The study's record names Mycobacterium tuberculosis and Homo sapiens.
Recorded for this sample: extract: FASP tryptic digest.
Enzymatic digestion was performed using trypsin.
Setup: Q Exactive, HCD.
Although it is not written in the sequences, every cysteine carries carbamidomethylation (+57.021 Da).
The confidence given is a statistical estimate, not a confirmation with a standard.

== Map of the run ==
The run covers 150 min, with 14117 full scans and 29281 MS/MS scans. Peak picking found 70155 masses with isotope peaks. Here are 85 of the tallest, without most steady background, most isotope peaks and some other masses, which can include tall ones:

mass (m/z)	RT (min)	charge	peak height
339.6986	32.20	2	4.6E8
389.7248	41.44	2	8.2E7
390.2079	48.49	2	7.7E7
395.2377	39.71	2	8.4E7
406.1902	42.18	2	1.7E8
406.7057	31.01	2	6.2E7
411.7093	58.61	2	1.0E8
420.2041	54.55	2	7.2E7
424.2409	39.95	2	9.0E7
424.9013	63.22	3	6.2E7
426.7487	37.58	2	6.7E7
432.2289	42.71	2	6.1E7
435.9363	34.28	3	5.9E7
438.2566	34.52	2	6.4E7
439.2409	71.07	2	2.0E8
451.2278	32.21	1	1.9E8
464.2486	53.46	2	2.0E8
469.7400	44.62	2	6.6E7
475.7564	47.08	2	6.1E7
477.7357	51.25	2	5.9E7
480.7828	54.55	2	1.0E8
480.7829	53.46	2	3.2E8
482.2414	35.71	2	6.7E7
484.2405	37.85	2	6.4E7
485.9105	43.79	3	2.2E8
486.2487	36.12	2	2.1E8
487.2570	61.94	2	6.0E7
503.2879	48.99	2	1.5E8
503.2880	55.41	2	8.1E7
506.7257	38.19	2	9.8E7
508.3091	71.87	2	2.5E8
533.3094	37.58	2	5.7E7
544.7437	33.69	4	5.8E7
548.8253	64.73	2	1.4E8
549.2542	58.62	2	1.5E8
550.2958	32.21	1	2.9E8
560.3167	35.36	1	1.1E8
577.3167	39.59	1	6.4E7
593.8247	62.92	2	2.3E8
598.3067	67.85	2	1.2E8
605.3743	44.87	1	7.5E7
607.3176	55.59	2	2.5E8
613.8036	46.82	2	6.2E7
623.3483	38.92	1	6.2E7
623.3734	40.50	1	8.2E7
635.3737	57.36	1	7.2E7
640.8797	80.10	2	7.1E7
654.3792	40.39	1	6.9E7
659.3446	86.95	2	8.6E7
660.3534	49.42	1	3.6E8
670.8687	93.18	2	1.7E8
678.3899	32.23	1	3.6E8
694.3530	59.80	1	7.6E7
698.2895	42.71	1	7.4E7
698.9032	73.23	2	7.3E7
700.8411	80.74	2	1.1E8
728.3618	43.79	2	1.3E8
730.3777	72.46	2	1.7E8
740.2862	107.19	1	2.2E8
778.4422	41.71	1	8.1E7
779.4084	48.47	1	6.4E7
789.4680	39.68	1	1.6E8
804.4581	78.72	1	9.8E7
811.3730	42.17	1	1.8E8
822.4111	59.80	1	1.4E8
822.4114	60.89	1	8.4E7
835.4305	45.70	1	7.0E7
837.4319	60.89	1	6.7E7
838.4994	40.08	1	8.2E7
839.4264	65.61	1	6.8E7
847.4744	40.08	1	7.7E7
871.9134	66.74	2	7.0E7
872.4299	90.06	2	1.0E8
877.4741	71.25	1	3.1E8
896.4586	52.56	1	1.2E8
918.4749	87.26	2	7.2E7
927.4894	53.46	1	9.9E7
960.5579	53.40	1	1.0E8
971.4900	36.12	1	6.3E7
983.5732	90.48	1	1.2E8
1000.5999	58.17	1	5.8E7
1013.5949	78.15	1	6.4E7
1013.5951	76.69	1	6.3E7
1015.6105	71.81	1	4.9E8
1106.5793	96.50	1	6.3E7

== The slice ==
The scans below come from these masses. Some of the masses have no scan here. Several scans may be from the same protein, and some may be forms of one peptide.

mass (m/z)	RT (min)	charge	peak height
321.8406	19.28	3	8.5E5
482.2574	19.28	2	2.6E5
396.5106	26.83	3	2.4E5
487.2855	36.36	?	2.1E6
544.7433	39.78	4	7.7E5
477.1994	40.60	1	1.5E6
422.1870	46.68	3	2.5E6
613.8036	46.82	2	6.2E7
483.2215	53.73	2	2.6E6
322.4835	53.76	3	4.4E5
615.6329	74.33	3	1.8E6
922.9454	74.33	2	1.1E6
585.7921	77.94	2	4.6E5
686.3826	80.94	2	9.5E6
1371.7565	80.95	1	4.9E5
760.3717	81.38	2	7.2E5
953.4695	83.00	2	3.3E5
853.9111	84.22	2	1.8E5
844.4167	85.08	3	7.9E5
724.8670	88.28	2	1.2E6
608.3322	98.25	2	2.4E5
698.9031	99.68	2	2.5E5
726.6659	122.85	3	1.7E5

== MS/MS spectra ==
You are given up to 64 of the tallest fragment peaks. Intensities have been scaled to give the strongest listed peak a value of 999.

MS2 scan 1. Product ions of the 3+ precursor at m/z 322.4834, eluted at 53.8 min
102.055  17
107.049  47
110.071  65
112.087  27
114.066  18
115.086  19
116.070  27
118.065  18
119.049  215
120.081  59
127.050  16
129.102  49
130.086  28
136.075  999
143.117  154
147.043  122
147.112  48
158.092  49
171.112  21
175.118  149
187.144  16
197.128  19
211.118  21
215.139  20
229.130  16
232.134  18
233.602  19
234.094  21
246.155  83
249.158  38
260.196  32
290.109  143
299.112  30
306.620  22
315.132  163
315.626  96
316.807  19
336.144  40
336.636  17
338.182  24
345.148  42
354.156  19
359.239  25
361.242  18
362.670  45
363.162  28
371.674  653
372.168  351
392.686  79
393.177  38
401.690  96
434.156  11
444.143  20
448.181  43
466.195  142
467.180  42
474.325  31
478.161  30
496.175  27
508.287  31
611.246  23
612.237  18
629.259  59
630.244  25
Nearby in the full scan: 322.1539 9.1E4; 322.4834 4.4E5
Peptide matches: {"YLYEIAR with a calcium ion in place of two protons (+37.947 Da) (unlocalised)": "90%"}
Assigned peaks: {"R-NH3 immonium": 112.087, "Y immonium": 136.075, "y1-NH3": 158.092, "y1": 175.118, "y2-NH3": 229.130, "y2": 246.155, "a2": 249.158, "precursor-NH3³⁺": 316.807, "y5-H2O²⁺": 336.144, "y5-NH3²⁺": 336.636, "y5²⁺": 345.148, "y3": 359.239, "y6-H2O²⁺": 392.686, "y6-NH3²⁺": 393.177, "y6²⁺": 401.690, "internal-LYE(ca)": 444.143}

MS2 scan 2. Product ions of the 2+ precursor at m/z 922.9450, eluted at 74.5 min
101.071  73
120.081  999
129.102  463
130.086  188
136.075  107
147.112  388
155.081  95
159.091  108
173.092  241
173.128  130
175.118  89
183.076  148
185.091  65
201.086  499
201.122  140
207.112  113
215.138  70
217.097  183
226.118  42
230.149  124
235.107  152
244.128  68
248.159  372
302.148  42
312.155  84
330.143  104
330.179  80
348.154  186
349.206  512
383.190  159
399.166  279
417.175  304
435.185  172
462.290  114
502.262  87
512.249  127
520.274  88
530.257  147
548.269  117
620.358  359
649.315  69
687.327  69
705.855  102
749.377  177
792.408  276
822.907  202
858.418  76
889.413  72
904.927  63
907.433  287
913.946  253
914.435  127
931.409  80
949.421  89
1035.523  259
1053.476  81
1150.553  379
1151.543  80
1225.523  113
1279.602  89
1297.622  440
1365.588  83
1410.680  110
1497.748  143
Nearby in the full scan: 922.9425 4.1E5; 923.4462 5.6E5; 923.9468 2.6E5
Peptide matches: {"EAFSLFDKDGDGTITTK": "99%"}
Assigned peaks: {"F immonium": 120.081, "y1-H2O": 129.102, "y1-NH3": 130.086, "y1": 147.112, "a2": 173.092, "internal-SL-CO": 173.128, "b2-H2O": 183.076, "b2": 201.086, "internal-SL": 201.122, "internal-FS-CO": 207.112, "internal-TI": 215.138, "internal-FS-H2O": 217.097, "y2-H2O": 230.149, "internal-FS": 235.107, "internal-DK": 244.128, "y2": 248.159, "b3-H2O": 330.143, "b3": 348.154, "y3": 349.206, "b4-H2O": 417.175, "b4": 435.185, "y4": 462.290, "a5": 520.274, "b5-H2O": 530.257, "b5": 548.269, "y6": 620.358, "y12²⁺": 649.315, "y13²⁺": 705.855, "y14²⁺": 749.377, "y8": 792.408, "y15²⁺": 822.907, "y16²⁺": 858.418, "y9": 907.433, "precursor-H2O²⁺": 913.946, "precursor-NH3²⁺": 914.435, "y10": 1035.523, "b9": 1053.476, "y11": 1150.553, "b11": 1225.523, "y12-H2O": 1279.602, "y12": 1297.622, "b13-H2O": 1365.588, "y14": 1497.748}

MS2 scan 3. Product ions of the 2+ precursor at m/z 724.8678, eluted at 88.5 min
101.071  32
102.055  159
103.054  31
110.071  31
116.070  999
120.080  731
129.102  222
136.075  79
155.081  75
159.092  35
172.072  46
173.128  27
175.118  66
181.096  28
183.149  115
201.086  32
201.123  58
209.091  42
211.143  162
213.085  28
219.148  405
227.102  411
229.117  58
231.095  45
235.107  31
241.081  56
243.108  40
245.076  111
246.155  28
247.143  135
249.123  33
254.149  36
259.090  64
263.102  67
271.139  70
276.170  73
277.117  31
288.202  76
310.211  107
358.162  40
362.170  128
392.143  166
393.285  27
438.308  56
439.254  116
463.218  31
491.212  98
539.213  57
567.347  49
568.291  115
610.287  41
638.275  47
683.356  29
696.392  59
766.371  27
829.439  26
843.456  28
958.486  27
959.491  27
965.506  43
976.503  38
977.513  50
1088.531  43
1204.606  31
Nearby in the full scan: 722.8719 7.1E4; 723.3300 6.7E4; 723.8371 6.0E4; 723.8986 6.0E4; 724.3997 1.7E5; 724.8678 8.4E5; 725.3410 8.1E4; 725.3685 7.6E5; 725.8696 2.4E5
Peptide matches: {"VFDEFKPLVEEP": "99%"}
Assigned peaks: {"E immonium": 102.055, "y1": 116.070, "F immonium": 120.080, "internal-PL-CO": 183.149, "internal-VE-CO": 201.123, "internal-PL": 211.143, "a2": 219.148, "y2-H2O": 227.102, "internal-VE": 229.117, "internal-EE-CO": 231.095, "internal-FD-CO": 235.107, "internal-EE-H2O": 241.081, "internal-DE": 245.076, "b2": 247.143, "internal-EF-CO": 249.123, "internal-EE": 259.090, "internal-FD": 263.102, "internal-FK": 276.170, "internal-EF": 277.117, "internal-PLV": 310.211, "b3": 362.170, "internal-FDE": 392.143, "internal-PLVE": 439.254, "a4": 463.218, "b4": 491.212, "internal-FDEF": 539.213, "y5-H2O": 568.291, "a5": 610.287, "b5": 638.275, "y6": 683.356, "b6": 766.371, "b8-H2O": 958.486, "b8-NH3": 959.491, "b8": 976.503, "b10": 1204.606}

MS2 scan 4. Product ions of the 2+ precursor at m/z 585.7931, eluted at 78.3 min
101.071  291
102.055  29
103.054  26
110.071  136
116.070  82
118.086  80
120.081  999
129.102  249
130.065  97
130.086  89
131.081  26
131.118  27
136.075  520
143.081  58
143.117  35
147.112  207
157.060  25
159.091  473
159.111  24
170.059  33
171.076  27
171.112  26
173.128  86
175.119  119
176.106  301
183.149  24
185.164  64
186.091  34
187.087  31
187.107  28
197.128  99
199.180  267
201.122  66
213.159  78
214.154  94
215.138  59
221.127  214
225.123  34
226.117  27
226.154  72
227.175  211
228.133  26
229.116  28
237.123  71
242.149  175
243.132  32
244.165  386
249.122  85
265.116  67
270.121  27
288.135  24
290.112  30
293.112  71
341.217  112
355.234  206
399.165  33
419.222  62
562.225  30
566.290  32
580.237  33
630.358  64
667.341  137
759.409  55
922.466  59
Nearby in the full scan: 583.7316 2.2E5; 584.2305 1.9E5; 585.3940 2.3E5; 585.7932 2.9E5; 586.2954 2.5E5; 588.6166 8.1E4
Peptide matches: {"FTYEWTVPK": "99%"}
Assigned peaks: {"E immonium": 102.055, "F immonium": 120.081, "y1-H2O": 129.102, "y1-NH3": 130.086, "Y immonium": 136.075, "y1": 147.112, "W immonium": 159.091, "internal-TV-CO": 173.128, "internal-VP": 197.128, "internal-TV": 201.122, "a2": 221.127, "y2-H2O": 226.154, "internal-TY-CO": 237.123, "y2": 244.165, "b2": 249.122, "internal-TY": 265.116, "internal-WT-H2O": 270.121, "internal-WT": 288.135, "internal-YE": 293.112, "internal-TYEW": 580.237, "y5": 630.358, "y7": 922.466}

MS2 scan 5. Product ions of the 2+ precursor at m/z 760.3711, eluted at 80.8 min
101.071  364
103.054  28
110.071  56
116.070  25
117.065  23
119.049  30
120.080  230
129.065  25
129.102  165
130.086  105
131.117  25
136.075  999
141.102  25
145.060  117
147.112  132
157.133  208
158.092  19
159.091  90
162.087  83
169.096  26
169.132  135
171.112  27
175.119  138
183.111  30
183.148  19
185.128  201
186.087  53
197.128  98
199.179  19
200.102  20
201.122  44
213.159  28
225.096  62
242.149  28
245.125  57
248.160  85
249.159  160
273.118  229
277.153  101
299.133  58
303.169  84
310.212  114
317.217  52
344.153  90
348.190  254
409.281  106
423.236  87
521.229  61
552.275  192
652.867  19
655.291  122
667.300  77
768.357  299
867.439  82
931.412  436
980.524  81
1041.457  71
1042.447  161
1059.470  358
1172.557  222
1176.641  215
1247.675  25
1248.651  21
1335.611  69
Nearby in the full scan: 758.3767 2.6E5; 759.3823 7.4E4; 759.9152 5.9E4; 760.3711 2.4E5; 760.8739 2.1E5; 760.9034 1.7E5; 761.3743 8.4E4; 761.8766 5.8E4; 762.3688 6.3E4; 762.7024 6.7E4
Peptide matches: {"ALYLQYTDETFR": "99%"}
Assigned peaks: {"Q immonium": 101.071, "F immonium": 120.080, "Y immonium": 136.075, "a2": 157.133, "y1-NH3": 158.092, "y1": 175.119, "b2": 185.128, "internal-LQ": 242.149, "internal-LY-CO": 249.159, "internal-LY": 277.153, "b3": 348.190, "y3": 423.236, "y8-H2O²⁺": 521.229, "y4": 552.275, "y5": 667.300, "y6": 768.357, "y7": 931.412, "y8-H2O": 1041.457, "y8-NH3": 1042.447, "y8": 1059.470, "y9": 1172.557, "y10": 1335.611}

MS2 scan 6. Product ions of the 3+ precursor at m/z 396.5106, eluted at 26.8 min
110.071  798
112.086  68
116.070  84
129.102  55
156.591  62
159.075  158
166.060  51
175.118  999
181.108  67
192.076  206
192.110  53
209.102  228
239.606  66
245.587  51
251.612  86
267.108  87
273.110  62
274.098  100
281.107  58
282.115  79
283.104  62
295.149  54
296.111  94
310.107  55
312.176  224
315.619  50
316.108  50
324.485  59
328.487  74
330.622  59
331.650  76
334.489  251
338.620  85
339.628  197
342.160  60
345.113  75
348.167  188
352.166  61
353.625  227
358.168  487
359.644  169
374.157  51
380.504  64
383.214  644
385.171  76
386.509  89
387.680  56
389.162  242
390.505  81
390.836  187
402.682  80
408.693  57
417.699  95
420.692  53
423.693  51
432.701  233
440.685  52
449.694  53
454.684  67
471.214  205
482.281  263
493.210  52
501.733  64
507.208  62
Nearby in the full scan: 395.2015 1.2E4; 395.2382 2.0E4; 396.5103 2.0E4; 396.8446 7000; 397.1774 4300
Peptide matches: {"DAHKSEVAHR with a calcium ion in place of two protons (+37.947 Da) (unlocalised)": "90%"}
Assigned peaks: {"H immonium": 110.071, "R-NH3 immonium": 112.086, "y2²⁺": 156.591, "y1": 175.118, "internal-AH-CO": 181.108, "y3²⁺": 192.110, "internal-AH": 209.102, "b4²⁺": 245.587, "y2-NH3": 295.149, "y2": 312.176, "b6-NH3²⁺": 345.113, "b6²⁺": 353.625, "y3": 383.214, "precursor-H2O³⁺": 390.505, "precursor-NH3³⁺": 390.836, "y4": 482.281, "b9²⁺": 507.208}

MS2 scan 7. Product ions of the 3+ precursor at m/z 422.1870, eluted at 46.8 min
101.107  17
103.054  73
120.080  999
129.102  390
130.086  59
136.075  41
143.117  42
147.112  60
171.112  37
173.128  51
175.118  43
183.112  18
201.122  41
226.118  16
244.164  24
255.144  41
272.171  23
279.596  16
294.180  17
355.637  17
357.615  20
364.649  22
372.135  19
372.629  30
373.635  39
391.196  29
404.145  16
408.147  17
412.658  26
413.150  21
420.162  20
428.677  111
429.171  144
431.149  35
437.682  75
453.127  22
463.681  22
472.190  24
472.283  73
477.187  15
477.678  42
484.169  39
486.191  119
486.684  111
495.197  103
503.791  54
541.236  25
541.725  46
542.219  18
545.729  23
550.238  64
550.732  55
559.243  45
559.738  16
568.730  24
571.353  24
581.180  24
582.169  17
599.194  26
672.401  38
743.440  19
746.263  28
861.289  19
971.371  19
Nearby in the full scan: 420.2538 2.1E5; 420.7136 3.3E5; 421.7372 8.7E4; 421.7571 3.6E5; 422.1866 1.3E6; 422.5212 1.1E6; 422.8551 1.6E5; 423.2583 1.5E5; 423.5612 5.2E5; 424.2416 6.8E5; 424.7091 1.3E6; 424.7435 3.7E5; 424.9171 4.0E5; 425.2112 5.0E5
Peptide matches: unknown

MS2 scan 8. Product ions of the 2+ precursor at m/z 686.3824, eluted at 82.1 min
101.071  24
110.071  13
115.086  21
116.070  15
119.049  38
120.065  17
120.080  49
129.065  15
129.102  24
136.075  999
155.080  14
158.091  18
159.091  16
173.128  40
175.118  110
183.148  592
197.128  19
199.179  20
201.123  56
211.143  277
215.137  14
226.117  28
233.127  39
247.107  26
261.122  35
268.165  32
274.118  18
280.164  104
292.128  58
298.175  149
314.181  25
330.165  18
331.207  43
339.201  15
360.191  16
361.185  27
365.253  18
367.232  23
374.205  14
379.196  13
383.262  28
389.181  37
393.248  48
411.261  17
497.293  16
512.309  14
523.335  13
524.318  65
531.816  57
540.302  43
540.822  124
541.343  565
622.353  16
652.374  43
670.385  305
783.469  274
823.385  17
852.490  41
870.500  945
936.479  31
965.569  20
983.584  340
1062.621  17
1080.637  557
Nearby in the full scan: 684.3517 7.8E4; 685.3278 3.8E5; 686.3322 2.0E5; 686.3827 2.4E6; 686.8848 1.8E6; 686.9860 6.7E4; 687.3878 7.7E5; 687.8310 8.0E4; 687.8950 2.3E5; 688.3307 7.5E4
Peptide matches: {"GAYPLSIEPIGVR": "99%"}
Assigned peaks: {"a2": 101.071, "b2": 129.065, "Y immonium": 136.075, "y1-NH3": 158.091, "internal-LS-CO": 173.128, "y1": 175.118, "internal-PL-CO": 183.148, "internal-LS": 201.123, "internal-PL": 211.143, "internal-YP-CO": 233.127, "internal-YP": 261.122, "internal-PIG": 268.165, "b3-H2O": 274.118, "internal-PLS-H2O": 280.164, "b3": 292.128, "internal-PLS": 298.175, "y3-NH3": 314.181, "internal-SIE": 330.165, "y3": 331.207, "a4": 361.185, "internal-PIGV": 367.232, "internal-YPL": 374.205, "b4": 389.181, "internal-PLSI": 411.261, "y5-NH3": 524.318, "y10-H2O²⁺": 531.816, "internal-PLSIE": 540.302, "y10²⁺": 540.822, "y5": 541.343, "y11²⁺": 622.353, "y6-H2O": 652.374, "y6": 670.385, "y7": 783.469, "y8-H2O": 852.490, "y8": 870.500, "y9-H2O": 965.569, "y9": 983.584, "y10-H2O": 1062.621, "y10": 1080.637}

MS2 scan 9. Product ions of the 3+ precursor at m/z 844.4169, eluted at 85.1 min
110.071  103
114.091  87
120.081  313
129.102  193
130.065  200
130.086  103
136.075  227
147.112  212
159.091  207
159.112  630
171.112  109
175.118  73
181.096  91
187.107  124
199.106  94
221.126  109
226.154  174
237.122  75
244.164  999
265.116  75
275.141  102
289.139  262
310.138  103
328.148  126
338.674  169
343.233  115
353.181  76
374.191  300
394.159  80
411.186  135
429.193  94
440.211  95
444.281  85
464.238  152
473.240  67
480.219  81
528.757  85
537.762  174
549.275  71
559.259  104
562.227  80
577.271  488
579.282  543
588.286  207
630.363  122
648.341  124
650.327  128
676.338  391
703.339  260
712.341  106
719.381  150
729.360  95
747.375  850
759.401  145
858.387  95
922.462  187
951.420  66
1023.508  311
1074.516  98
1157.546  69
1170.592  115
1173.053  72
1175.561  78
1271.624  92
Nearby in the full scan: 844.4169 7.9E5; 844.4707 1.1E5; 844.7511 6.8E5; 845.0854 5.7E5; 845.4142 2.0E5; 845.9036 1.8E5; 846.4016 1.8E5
Compared with scan 4, the neutral mass is about 1360.66 Da heavier. The peaks in common include that scan's y1, y2, y5 and y7.
Peptide matches: {"SVPPSASHVAPTETFTYEWTVPK": "98%"}
Assigned peaks: {"H immonium": 110.071, "F immonium": 120.081, "y1-H2O": 129.102, "y1-NH3": 130.086, "Y immonium": 136.075, "y1": 147.112, "W immonium": 159.091, "a2": 159.112, "internal-VA": 171.112, "internal-PT-H2O": 181.096, "b2": 187.107, "internal-PT": 199.106, "y2-H2O": 226.154, "internal-TY-CO": 237.122, "y2": 244.164, "internal-TY": 265.116, "internal-PTE-H2O": 310.138, "internal-PTE": 328.148, "y3": 343.233, "internal-PPSA": 353.181, "internal-TYE": 394.159, "internal-PTET": 429.193, "internal-PPSAS": 440.211, "y4": 444.281, "internal-PSASH": 480.219, "internal-PPSASH": 577.271, "internal-PSASHV": 579.282, "y5": 630.363, "y6": 759.401, "y7": 922.462, "y8": 1023.508, "y10": 1271.624}

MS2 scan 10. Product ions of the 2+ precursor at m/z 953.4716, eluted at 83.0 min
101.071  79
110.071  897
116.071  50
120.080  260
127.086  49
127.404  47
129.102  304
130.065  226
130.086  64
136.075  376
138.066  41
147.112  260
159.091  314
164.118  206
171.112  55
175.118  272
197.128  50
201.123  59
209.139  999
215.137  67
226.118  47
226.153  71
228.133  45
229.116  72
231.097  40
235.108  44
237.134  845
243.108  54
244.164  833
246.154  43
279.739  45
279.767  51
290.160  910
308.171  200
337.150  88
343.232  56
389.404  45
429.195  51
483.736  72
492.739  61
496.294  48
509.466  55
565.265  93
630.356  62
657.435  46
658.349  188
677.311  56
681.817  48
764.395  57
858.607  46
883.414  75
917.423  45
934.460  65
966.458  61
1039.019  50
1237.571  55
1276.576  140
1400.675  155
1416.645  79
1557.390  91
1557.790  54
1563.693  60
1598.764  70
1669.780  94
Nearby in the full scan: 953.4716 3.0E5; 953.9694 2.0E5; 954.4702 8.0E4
Compared with scan 9, this peptide measures about 625.30 Da lighter. Shared peaks include scan 9's y1, y2, y3 and y5.
Peptide matches: {"HVAPTETFTYEWTVPK": "99%"}
Assigned peaks: {"H immonium": 110.071, "F immonium": 120.080, "y1-H2O": 129.102, "y1-NH3": 130.086, "Y immonium": 136.075, "y1": 147.112, "W immonium": 159.091, "internal-VA": 171.112, "internal-VP": 197.128, "internal-TV": 201.123, "a2": 209.139, "y2-H2O": 226.153, "internal-TE": 231.097, "b2": 237.134, "y2": 244.164, "b3-H2O": 290.160, "b3": 308.171, "y3": 343.232, "internal-PTET": 429.195, "b9-H2O²⁺": 483.736, "b9²⁺": 492.739, "b10-H2O²⁺": 565.265, "y5": 630.356, "internal-PTETFT": 677.311, "b8": 883.414, "b9-H2O": 966.458, "b11": 1276.576, "y11": 1400.675, "b13": 1563.693, "y13": 1598.764, "y14": 1669.780}

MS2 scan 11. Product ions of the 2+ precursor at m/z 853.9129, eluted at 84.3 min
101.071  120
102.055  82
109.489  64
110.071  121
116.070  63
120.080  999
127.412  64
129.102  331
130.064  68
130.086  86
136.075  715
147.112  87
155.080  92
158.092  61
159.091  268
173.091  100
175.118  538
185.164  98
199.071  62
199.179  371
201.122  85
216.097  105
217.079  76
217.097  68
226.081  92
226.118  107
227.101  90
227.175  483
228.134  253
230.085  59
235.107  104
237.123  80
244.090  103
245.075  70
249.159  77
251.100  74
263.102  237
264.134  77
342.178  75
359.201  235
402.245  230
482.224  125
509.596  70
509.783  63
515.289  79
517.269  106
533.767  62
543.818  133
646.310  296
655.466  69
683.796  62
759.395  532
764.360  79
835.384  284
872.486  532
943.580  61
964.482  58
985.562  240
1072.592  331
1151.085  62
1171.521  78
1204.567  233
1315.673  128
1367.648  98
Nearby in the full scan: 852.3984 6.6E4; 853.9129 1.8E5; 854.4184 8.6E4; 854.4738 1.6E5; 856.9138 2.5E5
Peptide matches: {"FDENESLLLEDNIR": "99%"}
Assigned peaks: {"E immonium": 102.055, "F immonium": 120.080, "y1-NH3": 158.092, "y1": 175.118, "a2": 235.107, "b2": 263.102, "y3": 402.245, "y4": 517.269, "y5": 646.310, "y6": 759.395, "y7": 872.486, "y8": 985.562, "y9": 1072.592, "y11": 1315.673}

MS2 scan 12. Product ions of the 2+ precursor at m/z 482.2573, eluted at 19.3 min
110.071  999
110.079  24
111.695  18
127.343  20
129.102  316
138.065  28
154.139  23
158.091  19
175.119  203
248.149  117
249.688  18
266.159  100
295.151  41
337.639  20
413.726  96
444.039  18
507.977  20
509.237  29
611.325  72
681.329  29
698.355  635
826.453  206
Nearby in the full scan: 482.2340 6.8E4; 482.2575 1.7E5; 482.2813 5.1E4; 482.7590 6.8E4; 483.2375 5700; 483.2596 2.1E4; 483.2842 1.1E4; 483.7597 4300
Peptide matches: {"HKSEVAHR": "99%"}
Assigned peaks: {"H immonium": 110.071, "y1-NH3": 158.091, "y1": 175.119, "b2-H2O": 248.149, "b2": 266.159, "y2-NH3": 295.151, "y7²⁺": 413.726, "y5": 611.325, "y6-NH3": 681.329, "y6": 698.355, "y7": 826.453}

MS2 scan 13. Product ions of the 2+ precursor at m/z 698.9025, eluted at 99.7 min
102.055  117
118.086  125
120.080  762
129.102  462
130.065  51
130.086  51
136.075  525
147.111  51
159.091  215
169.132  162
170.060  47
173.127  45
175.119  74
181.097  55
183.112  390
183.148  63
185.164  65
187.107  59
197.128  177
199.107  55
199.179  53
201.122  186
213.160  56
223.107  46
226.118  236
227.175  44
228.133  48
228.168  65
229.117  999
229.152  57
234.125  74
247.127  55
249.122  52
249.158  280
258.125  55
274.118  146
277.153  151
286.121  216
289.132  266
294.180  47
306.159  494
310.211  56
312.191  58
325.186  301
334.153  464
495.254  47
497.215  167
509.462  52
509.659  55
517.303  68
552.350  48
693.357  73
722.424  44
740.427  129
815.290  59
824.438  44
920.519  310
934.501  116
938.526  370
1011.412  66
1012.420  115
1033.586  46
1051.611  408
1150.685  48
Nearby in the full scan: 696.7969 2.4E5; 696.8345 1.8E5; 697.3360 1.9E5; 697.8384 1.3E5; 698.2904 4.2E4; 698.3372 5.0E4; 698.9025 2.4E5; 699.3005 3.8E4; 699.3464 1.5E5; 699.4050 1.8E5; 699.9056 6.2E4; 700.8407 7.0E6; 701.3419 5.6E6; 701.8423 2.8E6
Peptide matches: {"KVPQVSTPTLVEV": "99%"}
Assigned peaks: {"E immonium": 102.055, "y1": 118.086, "b2": 228.168, "y2-H2O": 229.117, "y2": 247.127, "internal-PTL-H2O": 294.180, "internal-PTL": 312.191, "internal-VPQ": 325.186, "b10-H2O²⁺": 517.303, "b5": 552.350, "b7-H2O": 722.424, "b7": 740.427, "b9-H2O": 920.519, "b9": 938.526, "b10-H2O": 1033.586, "b10": 1051.611, "b11": 1150.685}

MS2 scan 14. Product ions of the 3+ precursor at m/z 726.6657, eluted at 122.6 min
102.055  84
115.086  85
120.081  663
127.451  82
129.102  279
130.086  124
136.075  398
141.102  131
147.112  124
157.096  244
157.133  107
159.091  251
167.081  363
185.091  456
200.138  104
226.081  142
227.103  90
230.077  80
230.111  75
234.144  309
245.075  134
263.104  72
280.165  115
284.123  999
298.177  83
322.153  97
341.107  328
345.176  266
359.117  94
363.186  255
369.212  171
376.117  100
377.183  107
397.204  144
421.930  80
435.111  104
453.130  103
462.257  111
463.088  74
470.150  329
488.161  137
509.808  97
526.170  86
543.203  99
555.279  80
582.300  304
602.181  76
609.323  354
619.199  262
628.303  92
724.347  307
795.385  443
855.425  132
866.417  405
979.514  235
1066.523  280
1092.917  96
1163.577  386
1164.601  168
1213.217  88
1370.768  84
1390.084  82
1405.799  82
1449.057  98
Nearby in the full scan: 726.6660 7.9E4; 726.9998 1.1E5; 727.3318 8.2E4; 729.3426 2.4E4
Peptide matches: {"ENDEMPADLPSLAADFVESK": "99%"}
Assigned peaks: {"a1": 102.055, "F immonium": 120.081, "y1-H2O": 129.102, "y1-NH3": 130.086, "y1": 147.112, "internal-PS-CO": 157.096, "internal-PS-H2O": 167.081, "internal-PS": 185.091, "b2-H2O": 226.081, "internal-ND": 230.077, "y2": 234.144, "internal-DE": 245.075, "internal-DF": 263.104, "internal-LPS-H2O": 280.165, "internal-PAD": 284.123, "internal-LPS": 298.177, "b3-H2O": 341.107, "y3-H2O": 345.176, "b3": 359.117, "y3": 363.186, "internal-PSLA": 369.212, "internal-DEM": 376.117, "internal-PADL": 397.204, "y4": 462.257, "b4-H2O": 470.150, "b4": 488.161, "y11²⁺": 582.300, "b5-NH3": 602.181, "y5": 609.323, "b5": 619.199, "y6": 724.347, "y7": 795.385, "y8": 866.417, "y9": 979.514, "y10": 1066.523, "y11": 1163.577}

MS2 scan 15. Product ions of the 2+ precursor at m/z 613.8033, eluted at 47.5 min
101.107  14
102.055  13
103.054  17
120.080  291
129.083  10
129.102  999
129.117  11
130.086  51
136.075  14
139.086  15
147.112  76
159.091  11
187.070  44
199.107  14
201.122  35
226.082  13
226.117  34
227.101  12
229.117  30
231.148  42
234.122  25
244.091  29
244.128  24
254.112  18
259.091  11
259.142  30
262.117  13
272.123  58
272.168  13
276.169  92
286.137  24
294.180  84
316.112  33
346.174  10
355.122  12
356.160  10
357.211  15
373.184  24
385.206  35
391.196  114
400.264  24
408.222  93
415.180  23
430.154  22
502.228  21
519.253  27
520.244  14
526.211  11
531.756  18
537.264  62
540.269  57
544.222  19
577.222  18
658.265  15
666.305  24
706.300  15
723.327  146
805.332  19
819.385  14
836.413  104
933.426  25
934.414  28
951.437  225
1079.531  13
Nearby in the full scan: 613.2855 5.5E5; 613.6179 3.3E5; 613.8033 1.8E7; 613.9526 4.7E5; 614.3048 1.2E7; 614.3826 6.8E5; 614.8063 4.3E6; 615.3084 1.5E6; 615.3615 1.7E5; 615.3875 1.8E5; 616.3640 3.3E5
Peptide matches: {"FKDLGEENFK": "99%"}
Assigned peaks: {"K immonium": 101.107, "E immonium": 102.055, "F immonium": 120.080, "y1-H2O": 129.102, "y1-NH3": 130.086, "y1": 147.112, "internal-GE": 187.070, "internal-DL-CO": 201.122, "internal-EN-H2O": 226.082, "internal-DL": 229.117, "internal-NF-CO": 234.122, "internal-EN": 244.091, "internal-KD": 244.128, "internal-EE": 259.091, "b2-NH3": 259.142, "internal-NF": 262.117, "b2": 276.169, "internal-DLG": 286.137, "y2": 294.180, "internal-GEE": 316.112, "internal-KDL": 357.211, "b3-H2O": 373.184, "b3": 391.196, "y3": 408.222, "internal-DLGE": 415.180, "internal-GEEN": 430.154, "y4-H2O": 519.253, "y9-NH3²⁺": 531.756, "y4": 537.264, "y9²⁺": 540.269, "y5": 666.305, "y6-NH3": 706.300, "y6": 723.327, "b7": 819.385, "y7": 836.413, "b8": 933.426, "y8-NH3": 934.414, "y8": 951.437, "y9": 1079.531}

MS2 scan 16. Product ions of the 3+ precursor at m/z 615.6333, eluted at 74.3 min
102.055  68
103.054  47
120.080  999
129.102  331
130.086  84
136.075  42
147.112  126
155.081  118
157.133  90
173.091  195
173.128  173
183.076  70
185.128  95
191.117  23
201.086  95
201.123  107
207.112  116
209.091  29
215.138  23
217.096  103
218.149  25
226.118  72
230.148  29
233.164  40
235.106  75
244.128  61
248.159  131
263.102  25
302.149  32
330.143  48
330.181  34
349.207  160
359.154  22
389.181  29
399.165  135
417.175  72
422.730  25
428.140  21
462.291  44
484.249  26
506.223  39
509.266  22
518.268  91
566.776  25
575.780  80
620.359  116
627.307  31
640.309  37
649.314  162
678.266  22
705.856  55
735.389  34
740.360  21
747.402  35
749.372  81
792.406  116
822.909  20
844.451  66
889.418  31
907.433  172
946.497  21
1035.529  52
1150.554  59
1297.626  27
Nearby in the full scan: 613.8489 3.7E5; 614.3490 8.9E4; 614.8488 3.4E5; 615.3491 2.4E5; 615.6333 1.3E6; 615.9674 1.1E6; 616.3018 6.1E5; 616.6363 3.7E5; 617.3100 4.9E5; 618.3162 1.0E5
The same neutral mass as scan 2, at another charge and at about the same time. Recurring here: that scan's y9, y10, y11, y12, y12²⁺, y13²⁺, y14²⁺ and y15²⁺.
Peptide matches: {"EAFSLFDKDGDGTITTK": "99%"}
Assigned peaks: {"a1": 102.055, "F immonium": 120.080, "y1-H2O": 129.102, "y1-NH3": 130.086, "y1": 147.112, "a2": 173.091, "internal-SL-CO": 173.128, "b2-H2O": 183.076, "b2": 201.086, "internal-SL": 201.123, "internal-FS-CO": 207.112, "internal-TI": 215.138, "internal-FS-H2O": 217.096, "y2-H2O": 230.148, "internal-FS": 235.106, "internal-DK": 244.128, "y2": 248.159, "internal-FD": 263.102, "b3-H2O": 330.143, "y3": 349.207, "internal-DKD": 359.154, "b4-H2O": 417.175, "y4": 462.291, "internal-FDKD": 506.223, "y10-H2O²⁺": 509.266, "y10²⁺": 518.268, "y11-H2O²⁺": 566.776, "y11²⁺": 575.780, "y6": 620.359, "y12-H2O²⁺": 640.309, "y12²⁺": 649.314, "y13²⁺": 705.856, "y7": 735.389, "y14²⁺": 749.372, "y8": 792.406, "y15²⁺": 822.909, "y9-H2O": 889.418, "y9": 907.433, "y10": 1035.529, "y11": 1150.554, "y12": 1297.626}

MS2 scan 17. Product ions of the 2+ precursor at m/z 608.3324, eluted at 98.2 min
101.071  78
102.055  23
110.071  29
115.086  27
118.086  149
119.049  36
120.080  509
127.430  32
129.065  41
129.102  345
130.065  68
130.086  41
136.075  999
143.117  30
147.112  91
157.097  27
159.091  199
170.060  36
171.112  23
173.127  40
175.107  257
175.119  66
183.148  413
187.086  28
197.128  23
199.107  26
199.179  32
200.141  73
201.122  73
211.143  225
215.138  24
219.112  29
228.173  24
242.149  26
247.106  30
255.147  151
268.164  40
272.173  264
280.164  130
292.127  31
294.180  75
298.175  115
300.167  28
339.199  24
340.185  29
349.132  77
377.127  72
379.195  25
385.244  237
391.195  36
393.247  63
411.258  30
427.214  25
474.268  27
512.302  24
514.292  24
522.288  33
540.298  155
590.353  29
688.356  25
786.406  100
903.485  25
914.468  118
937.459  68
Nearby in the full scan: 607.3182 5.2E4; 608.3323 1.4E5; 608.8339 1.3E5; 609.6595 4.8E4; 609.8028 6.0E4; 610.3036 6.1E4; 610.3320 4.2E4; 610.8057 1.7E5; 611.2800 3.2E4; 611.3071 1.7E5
Against scan 8, the neutral mass is about 156.10 Da lighter. The peaks in common include that scan's b2 and b3. Moved by the same mass: that scan's y3 to 175.107 (y2 here), y5 to 385.244 (y4 here), y6 to 514.292 (y5 here).
Peptide matches: {"GAYPLSIEPIGV": "65%"}
Assigned peaks: {"a2": 101.071, "E immonium": 102.055, "y1": 118.086, "b2": 129.065, "Y immonium": 136.075, "y2-H2O": 157.097, "y2": 175.107, "internal-PIG": 268.164, "internal-PLS-H2O": 280.164, "b3": 292.127, "internal-PLS": 298.175, "internal-IEP": 340.185, "y4": 385.244, "internal-PLSI": 411.258, "internal-SIEP": 427.214, "y5": 514.292, "internal-PLSIE": 540.298}

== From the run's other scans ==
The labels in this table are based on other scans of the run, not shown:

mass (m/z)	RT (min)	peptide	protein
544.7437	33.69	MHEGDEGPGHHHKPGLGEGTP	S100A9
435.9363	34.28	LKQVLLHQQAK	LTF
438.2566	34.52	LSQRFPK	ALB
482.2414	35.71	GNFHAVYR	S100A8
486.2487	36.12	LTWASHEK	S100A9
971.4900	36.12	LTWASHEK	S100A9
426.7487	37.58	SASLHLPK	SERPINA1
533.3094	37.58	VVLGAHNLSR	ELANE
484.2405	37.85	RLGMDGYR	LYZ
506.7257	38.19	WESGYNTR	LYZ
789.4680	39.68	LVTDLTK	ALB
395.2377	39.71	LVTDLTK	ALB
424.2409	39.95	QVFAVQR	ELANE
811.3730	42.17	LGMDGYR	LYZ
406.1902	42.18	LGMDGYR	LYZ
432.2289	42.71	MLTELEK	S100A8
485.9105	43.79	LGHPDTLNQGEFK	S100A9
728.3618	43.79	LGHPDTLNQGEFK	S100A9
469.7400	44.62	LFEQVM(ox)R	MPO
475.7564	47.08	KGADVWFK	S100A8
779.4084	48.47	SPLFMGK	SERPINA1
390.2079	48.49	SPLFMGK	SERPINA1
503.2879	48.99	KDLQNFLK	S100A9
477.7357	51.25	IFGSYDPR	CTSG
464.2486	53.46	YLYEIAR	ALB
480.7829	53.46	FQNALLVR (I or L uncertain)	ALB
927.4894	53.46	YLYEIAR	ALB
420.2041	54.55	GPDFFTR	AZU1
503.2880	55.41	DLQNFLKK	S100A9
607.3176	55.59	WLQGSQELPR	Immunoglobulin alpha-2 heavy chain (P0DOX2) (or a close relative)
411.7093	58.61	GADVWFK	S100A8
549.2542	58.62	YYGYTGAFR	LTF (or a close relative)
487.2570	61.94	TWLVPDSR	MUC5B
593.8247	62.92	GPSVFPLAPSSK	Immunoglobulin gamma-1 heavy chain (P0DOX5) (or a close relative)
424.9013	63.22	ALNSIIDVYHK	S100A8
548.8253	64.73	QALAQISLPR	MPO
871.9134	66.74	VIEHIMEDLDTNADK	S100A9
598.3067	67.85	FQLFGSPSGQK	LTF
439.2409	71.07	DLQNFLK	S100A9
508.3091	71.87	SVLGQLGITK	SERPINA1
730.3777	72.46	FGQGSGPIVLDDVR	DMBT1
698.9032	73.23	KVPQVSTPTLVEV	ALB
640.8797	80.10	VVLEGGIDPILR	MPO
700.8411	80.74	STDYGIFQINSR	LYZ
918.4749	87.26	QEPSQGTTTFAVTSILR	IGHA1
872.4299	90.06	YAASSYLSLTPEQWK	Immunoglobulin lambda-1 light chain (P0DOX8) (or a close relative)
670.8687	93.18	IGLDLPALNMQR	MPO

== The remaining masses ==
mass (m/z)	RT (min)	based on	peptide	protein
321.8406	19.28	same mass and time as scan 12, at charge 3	HKSEVAHR	ALB
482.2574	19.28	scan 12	HKSEVAHR	ALB
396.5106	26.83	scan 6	DAHKSEVAHR and a calcium ion in place of two protons (+37.947 Da), position not fixed by the fragments	ALB
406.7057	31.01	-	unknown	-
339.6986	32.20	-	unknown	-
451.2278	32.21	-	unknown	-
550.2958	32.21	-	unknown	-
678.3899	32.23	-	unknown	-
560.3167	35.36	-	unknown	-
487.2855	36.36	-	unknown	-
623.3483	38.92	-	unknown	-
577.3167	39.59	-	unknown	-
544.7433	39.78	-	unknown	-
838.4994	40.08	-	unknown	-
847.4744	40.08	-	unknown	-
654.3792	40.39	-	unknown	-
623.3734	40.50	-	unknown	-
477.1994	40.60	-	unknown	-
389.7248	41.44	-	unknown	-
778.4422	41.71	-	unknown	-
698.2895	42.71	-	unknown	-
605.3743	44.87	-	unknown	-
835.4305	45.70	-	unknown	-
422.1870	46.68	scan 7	unknown	-
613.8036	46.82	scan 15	FKDLGEENFK	ALB
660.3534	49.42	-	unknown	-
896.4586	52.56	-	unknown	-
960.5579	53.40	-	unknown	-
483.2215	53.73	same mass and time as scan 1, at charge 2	YLYEIAR + a calcium ion in place of two protons (+37.947 Da) (site open)	ALB
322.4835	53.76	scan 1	YLYEIAR with a calcium ion in place of two protons (+37.947 Da) (unlocalised)	ALB
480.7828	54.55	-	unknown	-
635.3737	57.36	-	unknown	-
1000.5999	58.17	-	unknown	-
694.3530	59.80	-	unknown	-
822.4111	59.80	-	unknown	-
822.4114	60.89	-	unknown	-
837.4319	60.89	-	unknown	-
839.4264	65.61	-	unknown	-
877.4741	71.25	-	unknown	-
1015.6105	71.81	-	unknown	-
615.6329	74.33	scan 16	EAFSLFDKDGDGTITTK	CALM1
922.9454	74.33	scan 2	EAFSLFDKDGDGTITTK	CALM1
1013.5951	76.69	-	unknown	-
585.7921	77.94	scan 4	FTYEWTVPK	CP
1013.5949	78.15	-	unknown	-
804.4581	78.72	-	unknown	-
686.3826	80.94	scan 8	GAYPLSIEPIGVR	CP
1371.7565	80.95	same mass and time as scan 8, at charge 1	GAYPLSIEPIGVR	CP
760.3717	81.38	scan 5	ALYLQYTDETFR	CP
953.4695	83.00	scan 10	HVAPTETFTYEWTVPK	CP
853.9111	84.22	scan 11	FDENESLLLEDNIR	CP
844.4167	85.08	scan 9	SVPPSASHVAPTETFTYEWTVPK	CP
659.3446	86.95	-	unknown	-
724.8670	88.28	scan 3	VFDEFKPLVEEP	ALB
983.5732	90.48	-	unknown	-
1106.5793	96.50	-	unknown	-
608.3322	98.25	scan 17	GAYPLSIEPIGV (uncertain)	CP, if the peptide is right
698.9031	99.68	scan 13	KVPQVSTPTLVEV	ALB
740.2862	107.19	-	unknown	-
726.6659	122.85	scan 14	ENDEMPADLPSLAADFVESK	ALB

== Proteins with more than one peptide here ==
- Scans 1, 3, 6, 12, 13, 14 and 15: 7 peptides of Albumin (ALB, P02768). These scans cover residues 25-44, 162-168, 318-337, 397-408 and 438-450 of its 609 residues.
- Scans 4, 5, 8, 9, 10 and 11: 6 peptides of Ceruloplasmin (CP, P00450). These scans cover residues 70-81, 469-481, 501-523 and 585-598 of its 1065 residues. Scan 17 may belong here too.